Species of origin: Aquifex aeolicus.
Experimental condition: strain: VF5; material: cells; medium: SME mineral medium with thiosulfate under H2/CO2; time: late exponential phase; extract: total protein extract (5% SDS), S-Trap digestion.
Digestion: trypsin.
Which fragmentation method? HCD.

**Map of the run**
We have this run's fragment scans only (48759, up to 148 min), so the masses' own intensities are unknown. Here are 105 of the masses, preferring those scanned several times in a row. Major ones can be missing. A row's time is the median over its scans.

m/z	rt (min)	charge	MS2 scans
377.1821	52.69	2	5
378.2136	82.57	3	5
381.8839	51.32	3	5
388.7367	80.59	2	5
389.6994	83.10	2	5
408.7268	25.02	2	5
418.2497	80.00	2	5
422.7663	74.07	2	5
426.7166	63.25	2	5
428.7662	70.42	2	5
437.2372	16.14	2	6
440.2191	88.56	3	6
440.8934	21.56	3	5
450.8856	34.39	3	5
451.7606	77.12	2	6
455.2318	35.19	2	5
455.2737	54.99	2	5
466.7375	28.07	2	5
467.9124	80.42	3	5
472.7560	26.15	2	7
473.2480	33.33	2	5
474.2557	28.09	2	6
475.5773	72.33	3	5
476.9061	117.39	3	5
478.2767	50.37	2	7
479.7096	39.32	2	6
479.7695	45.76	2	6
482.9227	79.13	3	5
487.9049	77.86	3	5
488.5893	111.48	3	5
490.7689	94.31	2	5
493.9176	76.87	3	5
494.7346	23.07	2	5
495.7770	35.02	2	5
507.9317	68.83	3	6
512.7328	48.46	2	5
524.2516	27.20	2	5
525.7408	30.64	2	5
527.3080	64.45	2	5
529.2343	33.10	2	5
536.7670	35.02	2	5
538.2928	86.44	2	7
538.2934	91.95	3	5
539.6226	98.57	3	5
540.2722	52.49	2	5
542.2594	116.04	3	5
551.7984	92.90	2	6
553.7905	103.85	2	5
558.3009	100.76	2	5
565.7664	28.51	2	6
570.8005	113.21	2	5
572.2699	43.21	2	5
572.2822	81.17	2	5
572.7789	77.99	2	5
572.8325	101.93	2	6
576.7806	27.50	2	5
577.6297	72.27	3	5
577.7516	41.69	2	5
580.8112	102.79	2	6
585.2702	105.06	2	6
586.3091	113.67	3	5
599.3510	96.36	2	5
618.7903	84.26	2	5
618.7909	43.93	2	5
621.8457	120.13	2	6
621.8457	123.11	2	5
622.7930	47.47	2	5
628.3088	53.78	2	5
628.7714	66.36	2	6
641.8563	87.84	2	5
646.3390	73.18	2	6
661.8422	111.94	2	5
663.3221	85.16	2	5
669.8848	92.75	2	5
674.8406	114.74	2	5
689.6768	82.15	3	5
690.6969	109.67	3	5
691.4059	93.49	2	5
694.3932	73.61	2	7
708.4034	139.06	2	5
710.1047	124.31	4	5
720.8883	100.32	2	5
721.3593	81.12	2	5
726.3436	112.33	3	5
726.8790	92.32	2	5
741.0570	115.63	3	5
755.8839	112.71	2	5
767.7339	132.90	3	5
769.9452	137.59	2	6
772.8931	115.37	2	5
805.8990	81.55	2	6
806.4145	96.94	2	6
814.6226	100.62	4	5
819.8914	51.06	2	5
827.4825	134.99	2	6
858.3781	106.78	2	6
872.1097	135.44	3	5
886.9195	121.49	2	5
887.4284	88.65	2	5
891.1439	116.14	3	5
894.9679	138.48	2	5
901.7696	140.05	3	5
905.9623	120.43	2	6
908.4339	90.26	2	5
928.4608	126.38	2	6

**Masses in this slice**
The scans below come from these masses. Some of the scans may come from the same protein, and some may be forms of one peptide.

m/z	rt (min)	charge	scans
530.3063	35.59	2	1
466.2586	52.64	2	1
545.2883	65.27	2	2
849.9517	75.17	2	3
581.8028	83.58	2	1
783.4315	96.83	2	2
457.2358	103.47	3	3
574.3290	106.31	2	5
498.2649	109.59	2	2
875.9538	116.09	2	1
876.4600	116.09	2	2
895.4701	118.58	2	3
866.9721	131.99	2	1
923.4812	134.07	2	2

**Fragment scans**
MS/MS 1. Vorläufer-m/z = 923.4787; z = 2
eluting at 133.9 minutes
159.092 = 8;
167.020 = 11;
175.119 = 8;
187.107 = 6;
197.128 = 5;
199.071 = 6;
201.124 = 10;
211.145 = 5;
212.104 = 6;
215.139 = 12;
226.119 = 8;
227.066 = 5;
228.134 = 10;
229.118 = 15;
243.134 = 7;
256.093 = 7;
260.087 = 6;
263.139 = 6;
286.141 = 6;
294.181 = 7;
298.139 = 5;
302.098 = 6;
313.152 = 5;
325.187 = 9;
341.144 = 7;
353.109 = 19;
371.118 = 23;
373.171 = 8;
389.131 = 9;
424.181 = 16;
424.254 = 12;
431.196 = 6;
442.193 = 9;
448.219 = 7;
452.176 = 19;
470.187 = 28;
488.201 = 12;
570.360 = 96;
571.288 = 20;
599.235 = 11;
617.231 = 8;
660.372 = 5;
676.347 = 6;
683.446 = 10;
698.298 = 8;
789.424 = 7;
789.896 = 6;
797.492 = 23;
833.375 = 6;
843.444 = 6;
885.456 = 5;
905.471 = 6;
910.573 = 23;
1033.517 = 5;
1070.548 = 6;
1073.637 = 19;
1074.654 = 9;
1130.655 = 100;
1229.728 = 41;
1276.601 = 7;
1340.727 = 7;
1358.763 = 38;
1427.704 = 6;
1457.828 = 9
Possible sequences:
1. EDGSVEVGYINIPNLVK, probability 99%
Annotated peaks: 187.11 int(SV) | 201.12 int(VE-CO) | 211.15 int(IP) | 212.10 int(PN) | 227.07 b2-H2O+ | 228.13 int(IN) | 229.12 int(VE) | 260.09 int(DGS) | 286.14 int(EVG) | 302.10 b3+ | 325.19 int(NIP) | 371.12 b4-H2O+ | 373.17 int(GSVE) | 389.13 b4+ | 424.25 int(PNLV) | 448.22 int(GYIN) | 470.19 b5-H2O+ | 488.20 b5+ | 570.36 y5+ | 599.24 b6-H2O+ | 617.23 b6+ | 683.45 y6+ | 698.30 b7-H2O+ | 797.49 y7+ | 910.57 y8+ | 1073.64 y9+ | 1130.66 y10+ | 1229.73 y11+ | 1276.60 b12+ | 1358.76 y12+ | 1457.83 y13+

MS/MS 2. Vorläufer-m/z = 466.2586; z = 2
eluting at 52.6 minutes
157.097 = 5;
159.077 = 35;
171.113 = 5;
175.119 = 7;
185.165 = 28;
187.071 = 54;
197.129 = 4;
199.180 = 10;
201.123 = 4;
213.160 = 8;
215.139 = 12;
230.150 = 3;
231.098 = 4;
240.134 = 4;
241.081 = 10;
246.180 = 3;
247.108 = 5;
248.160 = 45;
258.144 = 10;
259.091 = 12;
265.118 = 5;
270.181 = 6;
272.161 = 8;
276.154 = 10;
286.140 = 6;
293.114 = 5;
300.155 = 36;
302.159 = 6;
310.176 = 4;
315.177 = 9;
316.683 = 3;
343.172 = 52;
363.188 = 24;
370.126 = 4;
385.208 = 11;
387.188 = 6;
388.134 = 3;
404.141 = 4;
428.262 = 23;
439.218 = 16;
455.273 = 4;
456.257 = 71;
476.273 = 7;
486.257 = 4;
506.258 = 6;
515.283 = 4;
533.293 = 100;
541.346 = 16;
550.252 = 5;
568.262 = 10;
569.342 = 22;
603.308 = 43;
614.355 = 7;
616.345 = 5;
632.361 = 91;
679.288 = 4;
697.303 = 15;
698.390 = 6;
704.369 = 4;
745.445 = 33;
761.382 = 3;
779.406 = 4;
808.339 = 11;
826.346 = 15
Possible sequences:
1. GEIVGIDTK, probability 99%
Annotated peaks: 157.10 int(VG) | 159.08 a2+ | 171.11 int(GI) | 185.17 int(IV-CO) | 187.07 b2+ | 213.16 int(IV) | 230.15 y2-H2O+ | 248.16 y2+ | 258.14 y5-H2O++ | 270.18 int(IVG) | 272.16 a3+ | 286.14 int(GID) | 300.16 b3+ | 316.68 y6++ | 363.19 y3+ | 385.21 int(VGID) | 387.19 int(GIDT) | 476.27 y4+ | 515.28 y5-H2O+ | 533.29 y5+ | 614.36 y6-H2O+ | 632.36 y6+ | 745.45 y7+
Another precursor seems to contribute: RGEILEEEYEK, 3+, precursor 465.56. Ions: 276.15 y2+ | 343.17 b3+ | 439.22 y3+ | 456.26 b4+ | 568.26 y4+ | 569.34 b5+ | 697.30 y5+ | 826.35 y6+

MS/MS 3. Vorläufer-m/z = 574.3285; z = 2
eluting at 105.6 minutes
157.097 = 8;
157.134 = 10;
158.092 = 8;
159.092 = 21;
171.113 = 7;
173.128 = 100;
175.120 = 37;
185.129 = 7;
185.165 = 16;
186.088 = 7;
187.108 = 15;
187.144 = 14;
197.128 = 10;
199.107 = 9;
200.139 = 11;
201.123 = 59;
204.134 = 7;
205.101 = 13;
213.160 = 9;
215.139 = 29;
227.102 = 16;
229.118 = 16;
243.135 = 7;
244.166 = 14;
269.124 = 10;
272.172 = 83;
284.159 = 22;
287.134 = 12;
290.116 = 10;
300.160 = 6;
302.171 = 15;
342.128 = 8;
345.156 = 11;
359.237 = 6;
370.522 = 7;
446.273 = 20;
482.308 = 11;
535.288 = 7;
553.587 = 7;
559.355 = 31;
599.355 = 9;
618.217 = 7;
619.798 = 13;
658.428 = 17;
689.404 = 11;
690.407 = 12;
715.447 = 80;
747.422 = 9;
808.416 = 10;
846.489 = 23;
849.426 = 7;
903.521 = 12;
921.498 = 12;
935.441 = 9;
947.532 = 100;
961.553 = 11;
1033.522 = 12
Possible sequences:
1. TVTMGVISALR, probability 99%
Annotated peaks: 157.10 int(GV) | 157.13 int(AL-CO) | 158.09 y1-NH3+ | 173.13 a2+ | 175.12 y1+ | 185.13 int(AL) | 185.17 int(VI-CO) | 201.12 b2+ | 213.16 int(VI) | 284.16 b3-H2O+ | 290.12 int(TMG) | 302.17 b3+ | 359.24 y3+ | 446.27 y4+ | 559.36 y5+ | 658.43 y6+ | 715.45 y7+ | 846.49 y8+ | 947.53 y9+

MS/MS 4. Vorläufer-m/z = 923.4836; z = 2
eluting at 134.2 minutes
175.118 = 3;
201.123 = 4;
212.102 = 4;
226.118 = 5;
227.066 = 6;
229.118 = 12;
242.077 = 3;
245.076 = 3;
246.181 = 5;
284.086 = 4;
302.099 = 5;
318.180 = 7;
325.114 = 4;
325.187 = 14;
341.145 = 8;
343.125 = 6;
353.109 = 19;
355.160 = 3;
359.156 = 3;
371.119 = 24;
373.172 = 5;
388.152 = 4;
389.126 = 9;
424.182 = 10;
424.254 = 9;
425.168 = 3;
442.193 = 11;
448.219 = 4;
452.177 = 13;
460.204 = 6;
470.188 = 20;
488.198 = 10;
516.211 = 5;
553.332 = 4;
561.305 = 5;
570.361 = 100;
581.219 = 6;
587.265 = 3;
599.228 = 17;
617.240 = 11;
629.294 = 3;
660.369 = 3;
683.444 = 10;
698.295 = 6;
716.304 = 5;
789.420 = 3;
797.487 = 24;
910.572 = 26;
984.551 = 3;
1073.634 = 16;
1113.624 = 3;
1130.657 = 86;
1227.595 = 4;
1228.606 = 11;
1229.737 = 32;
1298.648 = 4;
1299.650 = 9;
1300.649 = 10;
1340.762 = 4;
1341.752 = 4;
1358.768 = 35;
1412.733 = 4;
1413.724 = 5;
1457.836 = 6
The same precursor as scan 1 and at about the same time. Shared peaks include that scan's y5+, y6+, y7+, y8+, y9+, y10+, y12+ and y13+.
Possible sequences:
1. EDGSVEVGYINIPNLVK, probability 99%
Annotated peaks: 201.12 int(VE-CO) | 212.10 int(PN) | 227.07 b2-H2O+ | 229.12 int(VE) | 245.08 b2+ | 246.18 y2+ | 284.09 b3-H2O+ | 302.10 b3+ | 325.19 int(NIP) | 359.16 int(DGSV) | 371.12 b4-H2O+ | 373.17 int(GSVE) | 389.13 b4+ | 424.25 int(PNLV) | 448.22 int(GYIN) | 460.20 a5+ | 470.19 b5-H2O+ | 488.20 b5+ | 553.33 y5-NH3+ | 570.36 y5+ | 599.23 b6-H2O+ | 617.24 b6+ | 683.44 y6+ | 698.30 b7-H2O+ | 716.30 b7+ | 797.49 y7+ | 910.57 y8+ | 1073.63 y9+ | 1113.62 y10-NH3+ | 1130.66 y10+ | 1340.76 y12-H2O+ | 1341.75 y12-NH3+ | 1358.77 y12+ | 1457.84 y13+

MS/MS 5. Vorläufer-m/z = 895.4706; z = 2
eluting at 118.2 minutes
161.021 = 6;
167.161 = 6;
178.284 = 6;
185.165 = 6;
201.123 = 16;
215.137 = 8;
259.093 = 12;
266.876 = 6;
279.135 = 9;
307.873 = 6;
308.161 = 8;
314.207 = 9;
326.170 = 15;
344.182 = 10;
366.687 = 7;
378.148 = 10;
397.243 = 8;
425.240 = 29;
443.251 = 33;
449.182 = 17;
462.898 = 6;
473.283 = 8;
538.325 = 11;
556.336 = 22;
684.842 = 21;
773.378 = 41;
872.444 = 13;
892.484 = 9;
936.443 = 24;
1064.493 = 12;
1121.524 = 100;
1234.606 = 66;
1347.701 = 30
Possible sequences:
1. EITVIIGQYPEEGVSR, probability 90%
Annotated peaks: 201.12 int(TV) | 215.14 a2+ | 259.09 int(EE) | 314.21 int(ITV) | 326.17 b3-H2O+ | 344.18 b3+ | 425.24 b4-H2O+ | 443.25 b4+ | 538.33 b5-H2O+ | 556.34 b5+ | 773.38 y7+ | 936.44 y8+ | 1064.49 y9+ | 1121.52 y10+ | 1234.61 y11+ | 1347.70 y12+

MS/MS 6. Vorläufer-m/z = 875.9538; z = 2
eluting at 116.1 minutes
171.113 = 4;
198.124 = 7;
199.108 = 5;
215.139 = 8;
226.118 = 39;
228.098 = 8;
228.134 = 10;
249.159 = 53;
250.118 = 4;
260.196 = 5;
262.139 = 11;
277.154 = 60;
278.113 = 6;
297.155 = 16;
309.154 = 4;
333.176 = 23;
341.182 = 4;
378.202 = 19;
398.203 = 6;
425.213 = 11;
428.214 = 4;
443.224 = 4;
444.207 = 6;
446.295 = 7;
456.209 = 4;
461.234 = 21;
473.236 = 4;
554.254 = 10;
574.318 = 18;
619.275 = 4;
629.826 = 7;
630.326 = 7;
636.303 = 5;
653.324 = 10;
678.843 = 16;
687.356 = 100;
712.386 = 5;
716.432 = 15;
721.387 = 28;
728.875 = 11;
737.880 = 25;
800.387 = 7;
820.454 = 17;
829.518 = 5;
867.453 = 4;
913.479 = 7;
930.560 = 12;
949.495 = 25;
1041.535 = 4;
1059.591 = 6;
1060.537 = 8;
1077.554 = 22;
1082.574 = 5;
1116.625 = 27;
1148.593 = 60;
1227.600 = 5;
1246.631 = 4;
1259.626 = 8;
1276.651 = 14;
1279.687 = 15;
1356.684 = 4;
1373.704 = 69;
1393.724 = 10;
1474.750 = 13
Possible sequences:
1. YLTPQAQEVFLQADK, probability 99%
Annotated peaks: 171.11 int(TP-CO) | 198.12 int(PQ-CO) | 199.11 int(TP) | 215.14 int(LT) | 226.12 int(PQ) | 249.16 a2+ | 262.14 y2+ | 277.15 b2+ | 297.16 int(PQA) | 333.18 y3+ | 378.20 b3+ | 398.20 int(TPQA) | 425.21 int(PQAQ) | 428.21 int(AQEV) | 443.22 y4-H2O+ | 444.21 y4-NH3+ | 461.23 y4+ | 554.25 int(PQAQE) | 574.32 y5+ | 629.83 y11-H2O++ | 630.33 y11-H2O++ M+1 | 653.32 int(PQAQEV) | 678.84 y12-NH3++ | 687.36 y12++ | 721.39 y6+ | 728.88 y13-H2O++ | 737.88 y13++ | 820.45 y7+ | 949.50 y8+ | 1060.54 y9-NH3+ | 1077.55 y9+ | 1148.59 y10+ | 1259.63 y11-NH3+ | 1276.65 y11+ | 1356.68 y12-NH3+ | 1373.70 y12+ | 1474.75 y13+
Another precursor seems to contribute: ASSLNYGETIGNVSVLK, 2+, precursor 876.46. Ions: 260.20 y2+ | 446.30 y4+ | 473.24 b5+ | 716.43 y7+ | 829.52 y8+ | 930.56 y9+ | 1116.63 y11+ | 1279.69 y12+ | 1393.72 y13+

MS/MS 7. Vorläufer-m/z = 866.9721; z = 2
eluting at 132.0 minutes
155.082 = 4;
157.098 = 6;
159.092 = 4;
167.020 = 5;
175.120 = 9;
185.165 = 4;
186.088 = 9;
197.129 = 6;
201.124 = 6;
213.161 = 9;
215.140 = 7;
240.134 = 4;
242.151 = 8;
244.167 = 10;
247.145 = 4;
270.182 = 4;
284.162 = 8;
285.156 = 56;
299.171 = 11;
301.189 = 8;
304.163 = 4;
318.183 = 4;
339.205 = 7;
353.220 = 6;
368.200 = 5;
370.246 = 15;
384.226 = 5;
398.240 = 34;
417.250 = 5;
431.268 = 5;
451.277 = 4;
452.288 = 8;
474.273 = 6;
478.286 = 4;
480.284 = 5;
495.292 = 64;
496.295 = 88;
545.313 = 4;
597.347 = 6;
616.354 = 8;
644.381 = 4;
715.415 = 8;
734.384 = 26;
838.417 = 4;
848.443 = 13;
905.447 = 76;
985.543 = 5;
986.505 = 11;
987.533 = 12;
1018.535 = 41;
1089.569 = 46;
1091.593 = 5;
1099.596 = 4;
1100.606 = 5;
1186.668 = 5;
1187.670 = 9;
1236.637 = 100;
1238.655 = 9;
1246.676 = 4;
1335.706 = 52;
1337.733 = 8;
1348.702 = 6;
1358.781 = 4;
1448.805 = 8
Possible sequences:
1. VGQIVFAIGNPYGLER, probability 99%
Annotated peaks: 157.10 b2+ | 175.12 y1+ | 185.17 int(IV-CO) | 186.09 int(GQ) | 213.16 int(IV) | 242.15 int(QI) | 247.15 int(VF) | 285.16 b3+ | 299.17 int(GQI) | 304.16 y2+ | 318.18 int(VFA) | 370.25 a4+ | 398.24 b4+ | 417.25 y3+ | 431.27 int(IVFA) | 474.27 y4+ | 480.28 b5-NH3+ | 644.38 b6+ | 715.42 b7+ | 734.38 y6+ | 905.45 y8+ | 1018.54 y9+ | 1089.57 y10+ | 1236.64 y11+ | 1335.71 y12+ | 1448.81 y13+

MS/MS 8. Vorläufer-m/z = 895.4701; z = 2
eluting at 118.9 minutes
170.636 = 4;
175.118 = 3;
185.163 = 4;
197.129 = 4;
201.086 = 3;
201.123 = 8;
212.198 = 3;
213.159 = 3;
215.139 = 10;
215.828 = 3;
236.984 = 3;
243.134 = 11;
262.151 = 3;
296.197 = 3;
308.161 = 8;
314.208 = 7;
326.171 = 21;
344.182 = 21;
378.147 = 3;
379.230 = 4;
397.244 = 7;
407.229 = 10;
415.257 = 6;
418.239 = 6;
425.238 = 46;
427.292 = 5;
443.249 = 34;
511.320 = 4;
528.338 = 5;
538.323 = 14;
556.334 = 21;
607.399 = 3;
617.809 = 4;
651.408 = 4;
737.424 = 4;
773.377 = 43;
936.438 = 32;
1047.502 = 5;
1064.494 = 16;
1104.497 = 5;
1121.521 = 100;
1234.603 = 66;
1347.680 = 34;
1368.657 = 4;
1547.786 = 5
Same precursor as scan 5. The peaks in common include scan 5's b4+, b5+, y7+, y8+, y9+, y10+, y11+ and y12+.
Possible sequences:
1. EITVIIGQYPEEGVSR, probability 99%
Annotated peaks: 175.12 y1+ | 185.16 int(VI-CO) | 201.12 int(TV) | 213.16 int(VI) | 215.14 a2+ | 243.13 b2+ | 262.15 y2+ | 296.20 int(ITV-H2O) | 314.21 int(ITV) | 326.17 b3-H2O+ | 344.18 b3+ | 415.26 a4+ | 418.24 y4+ | 425.24 b4-H2O+ | 427.29 int(ITVI) | 443.25 b4+ | 528.34 a5+ | 538.32 b5-H2O+ | 556.33 b5+ | 617.81 y11++ | 651.41 b6-H2O+ | 773.38 y7+ | 936.44 y8+ | 1064.49 y9+ | 1104.50 y10-NH3+ | 1121.52 y10+ | 1234.60 y11+ | 1347.68 y12+ | 1547.79 y14+

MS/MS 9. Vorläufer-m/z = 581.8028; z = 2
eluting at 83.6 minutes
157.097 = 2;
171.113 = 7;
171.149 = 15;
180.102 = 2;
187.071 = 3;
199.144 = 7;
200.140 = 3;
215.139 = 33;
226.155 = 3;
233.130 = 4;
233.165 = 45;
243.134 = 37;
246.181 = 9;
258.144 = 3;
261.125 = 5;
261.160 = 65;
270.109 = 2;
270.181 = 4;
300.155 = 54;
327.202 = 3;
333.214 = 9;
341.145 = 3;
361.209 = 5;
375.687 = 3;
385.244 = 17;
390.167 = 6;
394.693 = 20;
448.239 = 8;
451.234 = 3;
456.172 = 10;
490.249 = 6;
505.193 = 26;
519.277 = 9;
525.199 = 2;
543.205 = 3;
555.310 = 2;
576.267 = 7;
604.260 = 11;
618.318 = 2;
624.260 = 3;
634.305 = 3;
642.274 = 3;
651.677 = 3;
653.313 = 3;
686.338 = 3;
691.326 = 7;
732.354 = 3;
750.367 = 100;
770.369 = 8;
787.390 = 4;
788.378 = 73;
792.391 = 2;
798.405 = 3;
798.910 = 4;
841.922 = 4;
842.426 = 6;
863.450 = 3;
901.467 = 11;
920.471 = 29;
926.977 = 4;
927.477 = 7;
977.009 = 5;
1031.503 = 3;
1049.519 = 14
Possible sequences:
1. IEGIPYEDVK, probability 99%
Annotated peaks: 215.14 a2+ | 243.13 b2+ | 246.18 y2+ | 300.16 b3+ | 361.21 y3+ | 375.69 y6++ | 390.17 int(PYE) | 490.25 y4+ | 505.19 int(PYED) | 604.26 int(PYEDV) | 653.31 y5+ | 732.35 y6-H2O+ | 750.37 y6+ | 863.45 y7+ | 920.47 y8+ | 1031.50 y9-H2O+ | 1049.52 y9+

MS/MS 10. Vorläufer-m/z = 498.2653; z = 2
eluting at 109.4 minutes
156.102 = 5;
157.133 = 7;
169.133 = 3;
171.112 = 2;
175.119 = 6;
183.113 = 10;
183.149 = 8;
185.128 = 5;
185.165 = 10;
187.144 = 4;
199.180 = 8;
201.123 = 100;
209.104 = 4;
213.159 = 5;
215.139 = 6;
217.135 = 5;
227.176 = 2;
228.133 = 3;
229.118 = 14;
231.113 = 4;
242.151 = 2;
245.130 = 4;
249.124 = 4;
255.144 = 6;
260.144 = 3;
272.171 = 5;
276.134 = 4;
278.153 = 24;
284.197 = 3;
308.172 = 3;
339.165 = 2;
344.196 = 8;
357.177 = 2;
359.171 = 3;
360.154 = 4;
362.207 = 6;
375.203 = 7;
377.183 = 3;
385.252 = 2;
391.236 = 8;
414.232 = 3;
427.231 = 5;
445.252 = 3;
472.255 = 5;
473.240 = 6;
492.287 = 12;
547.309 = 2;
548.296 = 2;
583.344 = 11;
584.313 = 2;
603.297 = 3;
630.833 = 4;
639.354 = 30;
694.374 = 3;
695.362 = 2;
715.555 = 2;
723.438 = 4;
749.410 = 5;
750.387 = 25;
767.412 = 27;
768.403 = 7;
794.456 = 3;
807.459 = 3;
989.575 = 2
Possible sequences:
1. DLQFTIMK, probability 99%
Annotated peaks: 187.14 int(TI-CO) | 201.12 a2+ | 215.14 int(TI) | 217.14 int(IM-CO) | 229.12 b2+ | 231.11 int(FT-H2O) | 242.15 int(LQ) | 245.13 int(IM) | 249.12 int(FT) | 260.14 y2-H2O+ | 276.13 int(QF) | 278.15 y2+ | 339.17 b3-H2O+ | 344.20 int(FTI-H2O) | 357.18 b3+ | 359.17 int(QFT-H2O) | 362.21 int(FTI) | 375.20 y6-H2O++ | 377.18 int(QFT) | 391.24 y3+ | 492.29 y4+ | 639.35 y5+ | 749.41 y6-H2O+ | 750.39 y6-NH3+ | 767.41 y6+

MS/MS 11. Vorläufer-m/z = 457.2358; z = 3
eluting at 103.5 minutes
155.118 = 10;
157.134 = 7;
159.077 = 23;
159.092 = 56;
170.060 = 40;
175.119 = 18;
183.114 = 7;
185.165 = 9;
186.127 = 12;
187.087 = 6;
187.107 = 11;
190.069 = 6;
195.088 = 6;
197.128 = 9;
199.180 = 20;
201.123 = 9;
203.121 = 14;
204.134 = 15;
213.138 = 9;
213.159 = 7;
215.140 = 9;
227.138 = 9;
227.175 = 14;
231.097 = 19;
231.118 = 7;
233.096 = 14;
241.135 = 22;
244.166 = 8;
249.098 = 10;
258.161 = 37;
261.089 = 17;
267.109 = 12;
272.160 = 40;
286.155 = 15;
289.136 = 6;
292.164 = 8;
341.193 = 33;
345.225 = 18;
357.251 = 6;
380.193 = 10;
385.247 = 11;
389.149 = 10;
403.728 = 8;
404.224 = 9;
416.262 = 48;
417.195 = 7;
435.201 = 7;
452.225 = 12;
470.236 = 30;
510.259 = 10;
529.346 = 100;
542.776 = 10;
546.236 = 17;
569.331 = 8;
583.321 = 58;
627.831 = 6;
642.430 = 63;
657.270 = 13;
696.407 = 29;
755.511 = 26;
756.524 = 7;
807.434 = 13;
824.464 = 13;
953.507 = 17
Possible sequences:
1. WVMEQIIEHGK, probability 99%
Annotated peaks: 159.09 Imm-W | 187.11 y2-NH3+ | 204.13 y2+ | 258.16 a2+ | 286.16 b2+ | 292.16 y5++ | 341.19 y3+ | 380.19 int(IEH) | 389.15 int(MEQ) | 403.73 y7-H2O++ | 404.22 y7-NH3++ | 417.20 b3+ | 452.23 y4-H2O+ | 470.24 y4+ | 542.78 y9++ | 546.24 b4+ | 583.32 y5+ | 657.27 b5-NH3+ | 696.41 y6+ | 807.43 y7-NH3+ | 824.46 y7+ | 953.51 y8+

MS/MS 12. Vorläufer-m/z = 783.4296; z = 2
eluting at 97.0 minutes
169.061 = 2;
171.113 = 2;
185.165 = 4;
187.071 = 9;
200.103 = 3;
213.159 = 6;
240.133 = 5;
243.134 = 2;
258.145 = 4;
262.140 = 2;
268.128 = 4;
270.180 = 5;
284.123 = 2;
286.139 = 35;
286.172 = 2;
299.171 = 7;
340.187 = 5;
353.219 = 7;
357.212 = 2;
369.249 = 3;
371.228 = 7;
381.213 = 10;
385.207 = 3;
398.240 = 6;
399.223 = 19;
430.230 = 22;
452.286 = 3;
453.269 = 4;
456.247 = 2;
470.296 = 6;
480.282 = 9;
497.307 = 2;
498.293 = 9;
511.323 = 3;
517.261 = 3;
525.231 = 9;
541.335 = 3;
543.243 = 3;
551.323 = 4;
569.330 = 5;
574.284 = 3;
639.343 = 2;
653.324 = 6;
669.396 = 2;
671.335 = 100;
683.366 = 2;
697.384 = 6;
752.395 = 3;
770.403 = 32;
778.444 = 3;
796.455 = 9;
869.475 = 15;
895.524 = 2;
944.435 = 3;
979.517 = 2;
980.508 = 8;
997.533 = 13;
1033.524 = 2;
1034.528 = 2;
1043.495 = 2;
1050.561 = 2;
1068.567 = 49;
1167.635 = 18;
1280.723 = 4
Possible sequences:
1. EGVLVAQVVPGSPADK, probability 99%
Annotated peaks: 169.06 b2-H2O+ | 171.11 int(VA) | 185.17 int(VL-CO) | 187.07 b2+ | 200.10 int(AQ) | 213.16 int(VL) | 258.15 a3+ | 262.14 y2+ | 268.13 b3-H2O+ | 270.18 int(GVL) | 284.12 int(PAD) | 286.14 b3+ | 299.17 int(VAQ) | 353.22 int(VVPG) | 369.25 int(GVLV) | 371.23 a4+ | 381.21 b4-H2O+ | 398.24 int(VAQV) | 399.22 b4+ | 430.23 y4+ | 470.30 a5+ | 480.28 b5-H2O+ | 498.29 b5+ | 517.26 y5+ | 525.23 int(PGSPAD) | 541.34 a6+ | 551.32 b6-H2O+ | 569.33 b6+ | 574.28 y6+ | 653.32 y7-H2O+ | 669.40 a7+ | 671.34 y7+ | 697.38 b7+ | 752.40 y8-H2O+ | 770.40 y8+ | 778.44 b8-H2O+ | 796.46 b8+ | 869.48 y9+ | 895.52 b9+ | 979.52 y10-H2O+ | 980.51 y10-NH3+ | 997.53 y10+ | 1050.56 y11-H2O+ | 1068.57 y11+ | 1167.64 y12+ | 1280.72 y13+

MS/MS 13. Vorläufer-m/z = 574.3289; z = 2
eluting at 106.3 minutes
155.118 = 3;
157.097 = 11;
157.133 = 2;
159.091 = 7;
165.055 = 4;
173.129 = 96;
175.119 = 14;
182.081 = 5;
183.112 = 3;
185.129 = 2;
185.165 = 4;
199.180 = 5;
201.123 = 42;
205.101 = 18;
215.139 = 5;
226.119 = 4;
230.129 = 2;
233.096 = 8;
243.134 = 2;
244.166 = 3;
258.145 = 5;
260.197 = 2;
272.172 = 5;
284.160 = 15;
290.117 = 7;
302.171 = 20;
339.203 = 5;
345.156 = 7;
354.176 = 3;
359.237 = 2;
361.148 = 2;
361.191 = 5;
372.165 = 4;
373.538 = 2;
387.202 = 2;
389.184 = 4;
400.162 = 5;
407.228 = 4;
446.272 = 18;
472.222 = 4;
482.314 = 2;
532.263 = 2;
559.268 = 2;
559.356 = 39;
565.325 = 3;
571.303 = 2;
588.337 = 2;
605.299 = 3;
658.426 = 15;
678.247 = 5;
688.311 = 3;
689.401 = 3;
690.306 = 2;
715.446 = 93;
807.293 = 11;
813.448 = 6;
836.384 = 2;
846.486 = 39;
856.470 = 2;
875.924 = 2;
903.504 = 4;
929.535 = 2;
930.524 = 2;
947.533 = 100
The same precursor as scan 3. Recurring here: that scan's y1+, y3+, y4+, y5+, y6+, y7+, y8+ and y9+.
Possible sequences:
1. TVTMGVISALR, probability 99%
Annotated peaks: 157.10 int(GV) | 157.13 int(AL-CO) | 173.13 a2+ | 175.12 y1+ | 183.11 b2-H2O+ | 185.13 int(AL) | 201.12 b2+ | 205.10 int(TM-CO) | 233.10 int(TM) | 284.16 b3-H2O+ | 290.12 int(TMG) | 302.17 b3+ | 359.24 y3+ | 389.18 int(VTMG) | 446.27 y4+ | 472.22 b5-H2O+ | 559.36 y5+ | 565.33 precursor-H2O++ | 658.43 y6+ | 715.45 y7+ | 846.49 y8+ | 947.53 y9+

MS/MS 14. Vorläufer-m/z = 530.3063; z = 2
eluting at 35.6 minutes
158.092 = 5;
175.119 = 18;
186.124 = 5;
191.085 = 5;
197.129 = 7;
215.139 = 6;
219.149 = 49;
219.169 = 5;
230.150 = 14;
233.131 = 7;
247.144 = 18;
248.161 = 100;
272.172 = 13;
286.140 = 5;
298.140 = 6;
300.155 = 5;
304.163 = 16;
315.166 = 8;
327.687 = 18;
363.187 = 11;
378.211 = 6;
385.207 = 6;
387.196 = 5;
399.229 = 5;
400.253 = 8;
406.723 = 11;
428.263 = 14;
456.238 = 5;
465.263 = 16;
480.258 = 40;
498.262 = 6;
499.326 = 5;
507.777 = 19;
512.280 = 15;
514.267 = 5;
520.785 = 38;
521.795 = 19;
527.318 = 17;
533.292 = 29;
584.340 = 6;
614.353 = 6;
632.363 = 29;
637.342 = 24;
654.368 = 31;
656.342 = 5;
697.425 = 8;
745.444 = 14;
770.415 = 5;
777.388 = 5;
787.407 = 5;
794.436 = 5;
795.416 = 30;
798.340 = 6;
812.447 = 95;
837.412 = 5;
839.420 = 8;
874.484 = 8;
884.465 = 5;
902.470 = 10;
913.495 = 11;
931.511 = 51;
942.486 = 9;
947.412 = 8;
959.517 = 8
Relative to scan 2, this peptide measures about 128.10 Da heavier. The peaks in common include that scan's y2+, y3+, y5+, y6+ and y7+. Shifted by that mass: scan 2's b2+ to 315.17 (b3+ here).
Possible sequences:
1. KGEIVGIDTK, probability 99%
Annotated peaks: 186.12 b2+ | 230.15 y2-H2O+ | 248.16 y2+ | 286.14 int(GID) | 298.14 b3-NH3+ | 300.16 int(GEI) | 315.17 b3+ | 363.19 y3+ | 385.21 int(VGID) | 406.72 b8++ | 499.33 a5+ | 521.80 precursor-NH3++ | 527.32 b5+ | 533.29 y5+ | 584.34 b6+ | 614.35 y6-H2O+ | 632.36 y6+ | 697.43 b7+ | 745.44 y7+ | 794.44 b8-H2O+ | 795.42 b8-NH3+ | 812.45 b8+ | 874.48 y8+ | 913.50 b9+ | 931.51 y9+
Another precursor seems to contribute: VFGTPERPR, 2+, precursor 529.79. Ions: 175.12 y1+ | 247.14 b2+ | 272.17 y2+ | 304.16 b3+ | 654.37 y5+ | 787.41 b7+ | 884.47 b8+

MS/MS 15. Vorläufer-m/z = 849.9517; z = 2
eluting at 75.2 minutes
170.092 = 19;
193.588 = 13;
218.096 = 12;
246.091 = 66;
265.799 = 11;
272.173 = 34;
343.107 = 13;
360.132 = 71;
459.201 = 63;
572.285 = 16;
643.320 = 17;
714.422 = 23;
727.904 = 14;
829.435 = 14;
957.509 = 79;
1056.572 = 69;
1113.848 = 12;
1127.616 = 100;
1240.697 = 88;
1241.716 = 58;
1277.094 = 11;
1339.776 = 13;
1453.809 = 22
Possible sequences:
1. NMNVLAVQDVSQKPR, probability 99%
Annotated peaks: 218.10 a2+ | 246.09 b2+ | 272.17 y2+ | 343.11 b3-NH3+ | 360.13 b3+ | 459.20 b4+ | 572.29 b5+ | 643.32 b6+ | 714.42 y6+ | 957.51 y8+ | 1056.57 y9+ | 1127.62 y10+ | 1240.70 y11+ | 1339.78 y12+ | 1453.81 y13+

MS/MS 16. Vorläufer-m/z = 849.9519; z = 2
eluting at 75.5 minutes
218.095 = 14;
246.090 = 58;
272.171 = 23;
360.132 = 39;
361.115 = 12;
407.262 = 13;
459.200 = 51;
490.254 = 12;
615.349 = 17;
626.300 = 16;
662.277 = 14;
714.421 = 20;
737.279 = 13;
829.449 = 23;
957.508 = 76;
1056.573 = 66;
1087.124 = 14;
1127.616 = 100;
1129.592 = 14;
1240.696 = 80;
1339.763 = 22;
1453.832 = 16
The same precursor as scan 15 and at about the same time. Recurring here: that scan's b4+, y2+, y6+, y8+, y9+, y10+, y11+ and y12+.
Possible sequences:
1. NMNVLAVQDVSQKPR, probability 99%
Annotated peaks: 218.10 a2+ | 246.09 b2+ | 272.17 y2+ | 360.13 b3+ | 459.20 b4+ | 615.35 y5+ | 626.30 b6-NH3+ | 714.42 y6+ | 829.45 y7+ | 957.51 y8+ | 1056.57 y9+ | 1127.62 y10+ | 1240.70 y11+ | 1339.76 y12+

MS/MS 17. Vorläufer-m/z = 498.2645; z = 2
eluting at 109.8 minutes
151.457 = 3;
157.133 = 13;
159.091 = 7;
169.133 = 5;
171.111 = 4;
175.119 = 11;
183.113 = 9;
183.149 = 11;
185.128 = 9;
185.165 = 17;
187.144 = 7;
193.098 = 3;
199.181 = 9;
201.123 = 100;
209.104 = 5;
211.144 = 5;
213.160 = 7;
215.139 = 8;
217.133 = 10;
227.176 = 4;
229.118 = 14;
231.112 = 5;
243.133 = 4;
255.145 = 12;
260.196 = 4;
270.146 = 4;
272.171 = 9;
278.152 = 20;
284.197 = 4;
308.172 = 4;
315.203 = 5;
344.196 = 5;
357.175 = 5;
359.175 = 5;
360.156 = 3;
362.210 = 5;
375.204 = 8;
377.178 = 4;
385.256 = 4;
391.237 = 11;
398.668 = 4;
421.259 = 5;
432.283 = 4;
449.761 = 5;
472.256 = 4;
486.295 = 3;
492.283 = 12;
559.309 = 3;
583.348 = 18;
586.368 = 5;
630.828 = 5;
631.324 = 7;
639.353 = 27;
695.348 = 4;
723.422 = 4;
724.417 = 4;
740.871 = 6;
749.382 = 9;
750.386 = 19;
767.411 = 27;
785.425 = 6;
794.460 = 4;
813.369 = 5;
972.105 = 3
Same precursor as scan 10 and at about the same time. Recurring here: that scan's b2+, b3+, y2+, y3+, y4+, y5+ and y6+.
Possible sequences:
1. DLQFTIMK, probability 99%
Annotated peaks: 187.14 int(TI-CO) | 201.12 a2+ | 215.14 int(TI) | 229.12 b2+ | 278.15 y2+ | 357.18 b3+ | 375.20 y6-H2O++ | 377.18 int(QFT) | 391.24 y3+ | 492.28 y4+ | 639.35 y5+ | 750.39 y6-NH3+ | 767.41 y6+

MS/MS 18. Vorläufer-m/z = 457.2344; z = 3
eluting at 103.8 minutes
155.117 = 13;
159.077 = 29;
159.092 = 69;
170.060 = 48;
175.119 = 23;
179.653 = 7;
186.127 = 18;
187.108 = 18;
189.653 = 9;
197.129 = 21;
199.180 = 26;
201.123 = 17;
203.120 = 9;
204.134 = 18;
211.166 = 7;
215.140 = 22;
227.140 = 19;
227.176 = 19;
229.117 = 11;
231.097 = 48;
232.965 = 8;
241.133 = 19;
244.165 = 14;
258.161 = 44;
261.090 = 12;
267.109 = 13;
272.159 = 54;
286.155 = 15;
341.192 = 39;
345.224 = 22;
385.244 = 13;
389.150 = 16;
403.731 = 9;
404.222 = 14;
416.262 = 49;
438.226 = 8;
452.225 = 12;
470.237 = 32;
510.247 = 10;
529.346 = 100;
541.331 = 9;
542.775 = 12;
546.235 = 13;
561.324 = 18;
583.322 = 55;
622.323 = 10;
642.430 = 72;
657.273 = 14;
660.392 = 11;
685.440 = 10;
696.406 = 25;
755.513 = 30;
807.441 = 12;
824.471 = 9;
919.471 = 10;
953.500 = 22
Same precursor as scan 11 and at about the same time. Recurring here: that scan's y2+, y3+, y4+, y5+, y6+, y7+, y8+ and y9++.
Possible sequences:
1. WVMEQIIEHGK, probability 99%
Annotated peaks: 159.09 Imm-W | 187.11 y2-NH3+ | 204.13 y2+ | 258.16 a2+ | 286.16 b2+ | 341.19 y3+ | 389.15 int(MEQ) | 403.73 y7-H2O++ | 404.22 y7-NH3++ | 452.23 y4-H2O+ | 470.24 y4+ | 542.78 y9++ | 546.24 b4+ | 583.32 y5+ | 657.27 b5-NH3+ | 696.41 y6+ | 807.44 y7-NH3+ | 824.47 y7+ | 953.50 y8+

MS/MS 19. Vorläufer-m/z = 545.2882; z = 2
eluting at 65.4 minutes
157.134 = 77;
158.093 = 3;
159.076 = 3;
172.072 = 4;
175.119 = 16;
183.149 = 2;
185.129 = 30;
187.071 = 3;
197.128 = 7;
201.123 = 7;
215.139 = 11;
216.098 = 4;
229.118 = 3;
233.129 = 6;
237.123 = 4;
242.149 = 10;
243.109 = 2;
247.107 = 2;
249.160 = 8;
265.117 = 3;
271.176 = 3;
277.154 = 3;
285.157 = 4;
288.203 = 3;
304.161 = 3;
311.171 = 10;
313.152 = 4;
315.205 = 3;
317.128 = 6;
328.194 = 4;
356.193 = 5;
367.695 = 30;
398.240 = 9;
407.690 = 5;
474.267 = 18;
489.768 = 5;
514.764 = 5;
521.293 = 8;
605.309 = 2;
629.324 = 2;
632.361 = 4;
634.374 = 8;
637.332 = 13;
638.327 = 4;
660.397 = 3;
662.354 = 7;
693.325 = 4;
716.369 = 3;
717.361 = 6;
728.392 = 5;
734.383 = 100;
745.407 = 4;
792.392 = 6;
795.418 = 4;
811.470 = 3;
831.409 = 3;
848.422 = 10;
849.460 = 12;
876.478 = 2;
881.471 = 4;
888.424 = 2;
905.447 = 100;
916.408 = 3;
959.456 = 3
Relative to scan 7, this peptide measures about 643.37 Da lighter. The peaks in common include that scan's y1+, y2+, y4+, y6+ and y8+.
Possible sequences:
1. AIGNPYGLER, probability 99%
Annotated peaks: 157.13 a2+ | 158.09 y1-NH3+ | 172.07 int(GN) | 175.12 y1+ | 185.13 b2+ | 242.15 b3+ | 285.16 int(IGN) | 304.16 y2+ | 356.19 b4+ | 367.70 y6++ | 474.27 y4+ | 637.33 y5+ | 716.37 y6-H2O+ | 717.36 y6-NH3+ | 734.38 y6+ | 848.42 y7+ | 888.42 y8-NH3+ | 905.45 y8+

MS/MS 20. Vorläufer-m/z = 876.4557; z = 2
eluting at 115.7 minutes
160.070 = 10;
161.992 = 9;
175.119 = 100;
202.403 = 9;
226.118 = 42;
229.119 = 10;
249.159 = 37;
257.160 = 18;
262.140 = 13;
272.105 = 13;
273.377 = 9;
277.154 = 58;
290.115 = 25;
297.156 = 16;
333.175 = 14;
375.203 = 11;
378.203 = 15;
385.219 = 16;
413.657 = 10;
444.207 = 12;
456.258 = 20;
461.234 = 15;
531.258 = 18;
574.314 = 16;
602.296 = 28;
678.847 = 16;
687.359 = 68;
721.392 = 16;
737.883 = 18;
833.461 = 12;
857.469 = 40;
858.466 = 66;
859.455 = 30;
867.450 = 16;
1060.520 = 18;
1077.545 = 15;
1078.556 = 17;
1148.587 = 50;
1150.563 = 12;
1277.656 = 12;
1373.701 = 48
Possible sequences:
1. YLTPQAQEVFLQADK selected as M+1, probability 99%
Annotated peaks: 226.12 int(PQ) | 229.12 int(EV) | 249.16 a2+ | 262.14 y2+ | 277.15 b2+ | 297.16 int(PQA) | 333.18 y3+ | 378.20 b3+ | 444.21 y4-NH3+ | 461.23 y4+ | 574.31 y5+ | 678.85 y12-NH3++ | 687.36 y12++ | 721.39 y6+ | 737.88 y13++ | 867.45 precursor-NH3++ | 1060.52 y9-NH3+ | 1077.55 y9+ | 1078.56 y9+ M+1 | 1148.59 y10+ | 1373.70 y12+

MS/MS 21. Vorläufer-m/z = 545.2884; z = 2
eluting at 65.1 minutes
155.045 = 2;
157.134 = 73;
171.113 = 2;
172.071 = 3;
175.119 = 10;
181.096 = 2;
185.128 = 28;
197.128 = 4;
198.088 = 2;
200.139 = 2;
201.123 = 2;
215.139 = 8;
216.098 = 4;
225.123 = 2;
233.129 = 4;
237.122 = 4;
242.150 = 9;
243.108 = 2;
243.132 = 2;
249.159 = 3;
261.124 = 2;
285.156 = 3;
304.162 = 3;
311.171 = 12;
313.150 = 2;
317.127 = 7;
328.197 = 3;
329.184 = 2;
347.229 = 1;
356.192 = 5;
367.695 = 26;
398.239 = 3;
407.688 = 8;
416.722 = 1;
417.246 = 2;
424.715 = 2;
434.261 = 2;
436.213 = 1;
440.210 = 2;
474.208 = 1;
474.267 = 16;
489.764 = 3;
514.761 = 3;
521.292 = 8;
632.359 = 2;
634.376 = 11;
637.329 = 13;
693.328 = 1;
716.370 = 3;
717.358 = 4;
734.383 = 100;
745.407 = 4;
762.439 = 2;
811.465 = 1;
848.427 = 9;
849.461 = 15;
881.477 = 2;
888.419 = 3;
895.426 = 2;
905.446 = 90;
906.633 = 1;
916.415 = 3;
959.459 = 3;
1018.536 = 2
Same precursor as scan 19 and at about the same time. Shared peaks include scan 19's y1+, y2+, y4+, y5+, y6+, y6++, y7+ and y8+.
Possible sequences:
1. AIGNPYGLER, probability 99%
Annotated peaks: 157.13 a2+ | 171.11 int(IG) | 172.07 int(GN) | 175.12 y1+ | 185.13 b2+ | 215.14 int(LE-CO) | 225.12 int(LE-H2O) | 233.13 int(PY-CO) | 242.15 b3+ | 243.13 int(LE) | 261.12 int(PY) | 285.16 int(IGN) | 304.16 y2+ | 328.20 a4+ | 356.19 b4+ | 367.70 y6++ | 417.25 y3+ | 424.72 y7++ | 474.27 y4+ | 637.33 y5+ | 716.37 y6-H2O+ | 717.36 y6-NH3+ | 734.38 y6+ | 848.43 y7+ | 888.42 y8-NH3+ | 905.45 y8+ | 1018.54 y9+

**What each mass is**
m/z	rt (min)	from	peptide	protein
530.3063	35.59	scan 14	KGEIVGIDTK	htrA
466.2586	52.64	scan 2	GEIVGIDTK	htrA
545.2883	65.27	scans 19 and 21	AIGNPYGLER	htrA
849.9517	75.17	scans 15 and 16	NMNVLAVQDVSQKPR	aq_1800
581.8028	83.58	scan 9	IEGIPYEDVK	aq_1800
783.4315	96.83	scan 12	EGVLVAQVVPGSPADK	htrA
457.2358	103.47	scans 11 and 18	WVMEQIIEHGK	htrA
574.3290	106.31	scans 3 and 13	TVTMGVISALR	htrA
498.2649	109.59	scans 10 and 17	DLQFTIMK	htrA
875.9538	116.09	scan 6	YLTPQAQEVFLQADK	aq_1800
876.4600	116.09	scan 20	YLTPQAQEVFLQADK selected as M+1	aq_1800
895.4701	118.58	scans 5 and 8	EITVIIGQYPEEGVSR	htrA
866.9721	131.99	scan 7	VGQIVFAIGNPYGLER	htrA
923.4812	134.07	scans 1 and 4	EDGSVEVGYINIPNLVK	aq_1800

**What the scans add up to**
- Scans 1, 4, 6, 9, 15, 16 and 20: 4 peptides of Uncharacterized protein aq_1800 (aq_1800, O67669). These scans cover residues 26-35, 46-60, 96-112 and 117-131 of its 144 residues.
- Scans 2, 3, 5, 7, 8, 10, 11, 12, 13, 14, 17, 18, 19 and 21: 9 peptides of Periplasmic serine protease (htrA, O67436). These scans cover residues 116-125, 156-182, 241-251, 276-291, 313-320 and 339-354 of its 453 residues.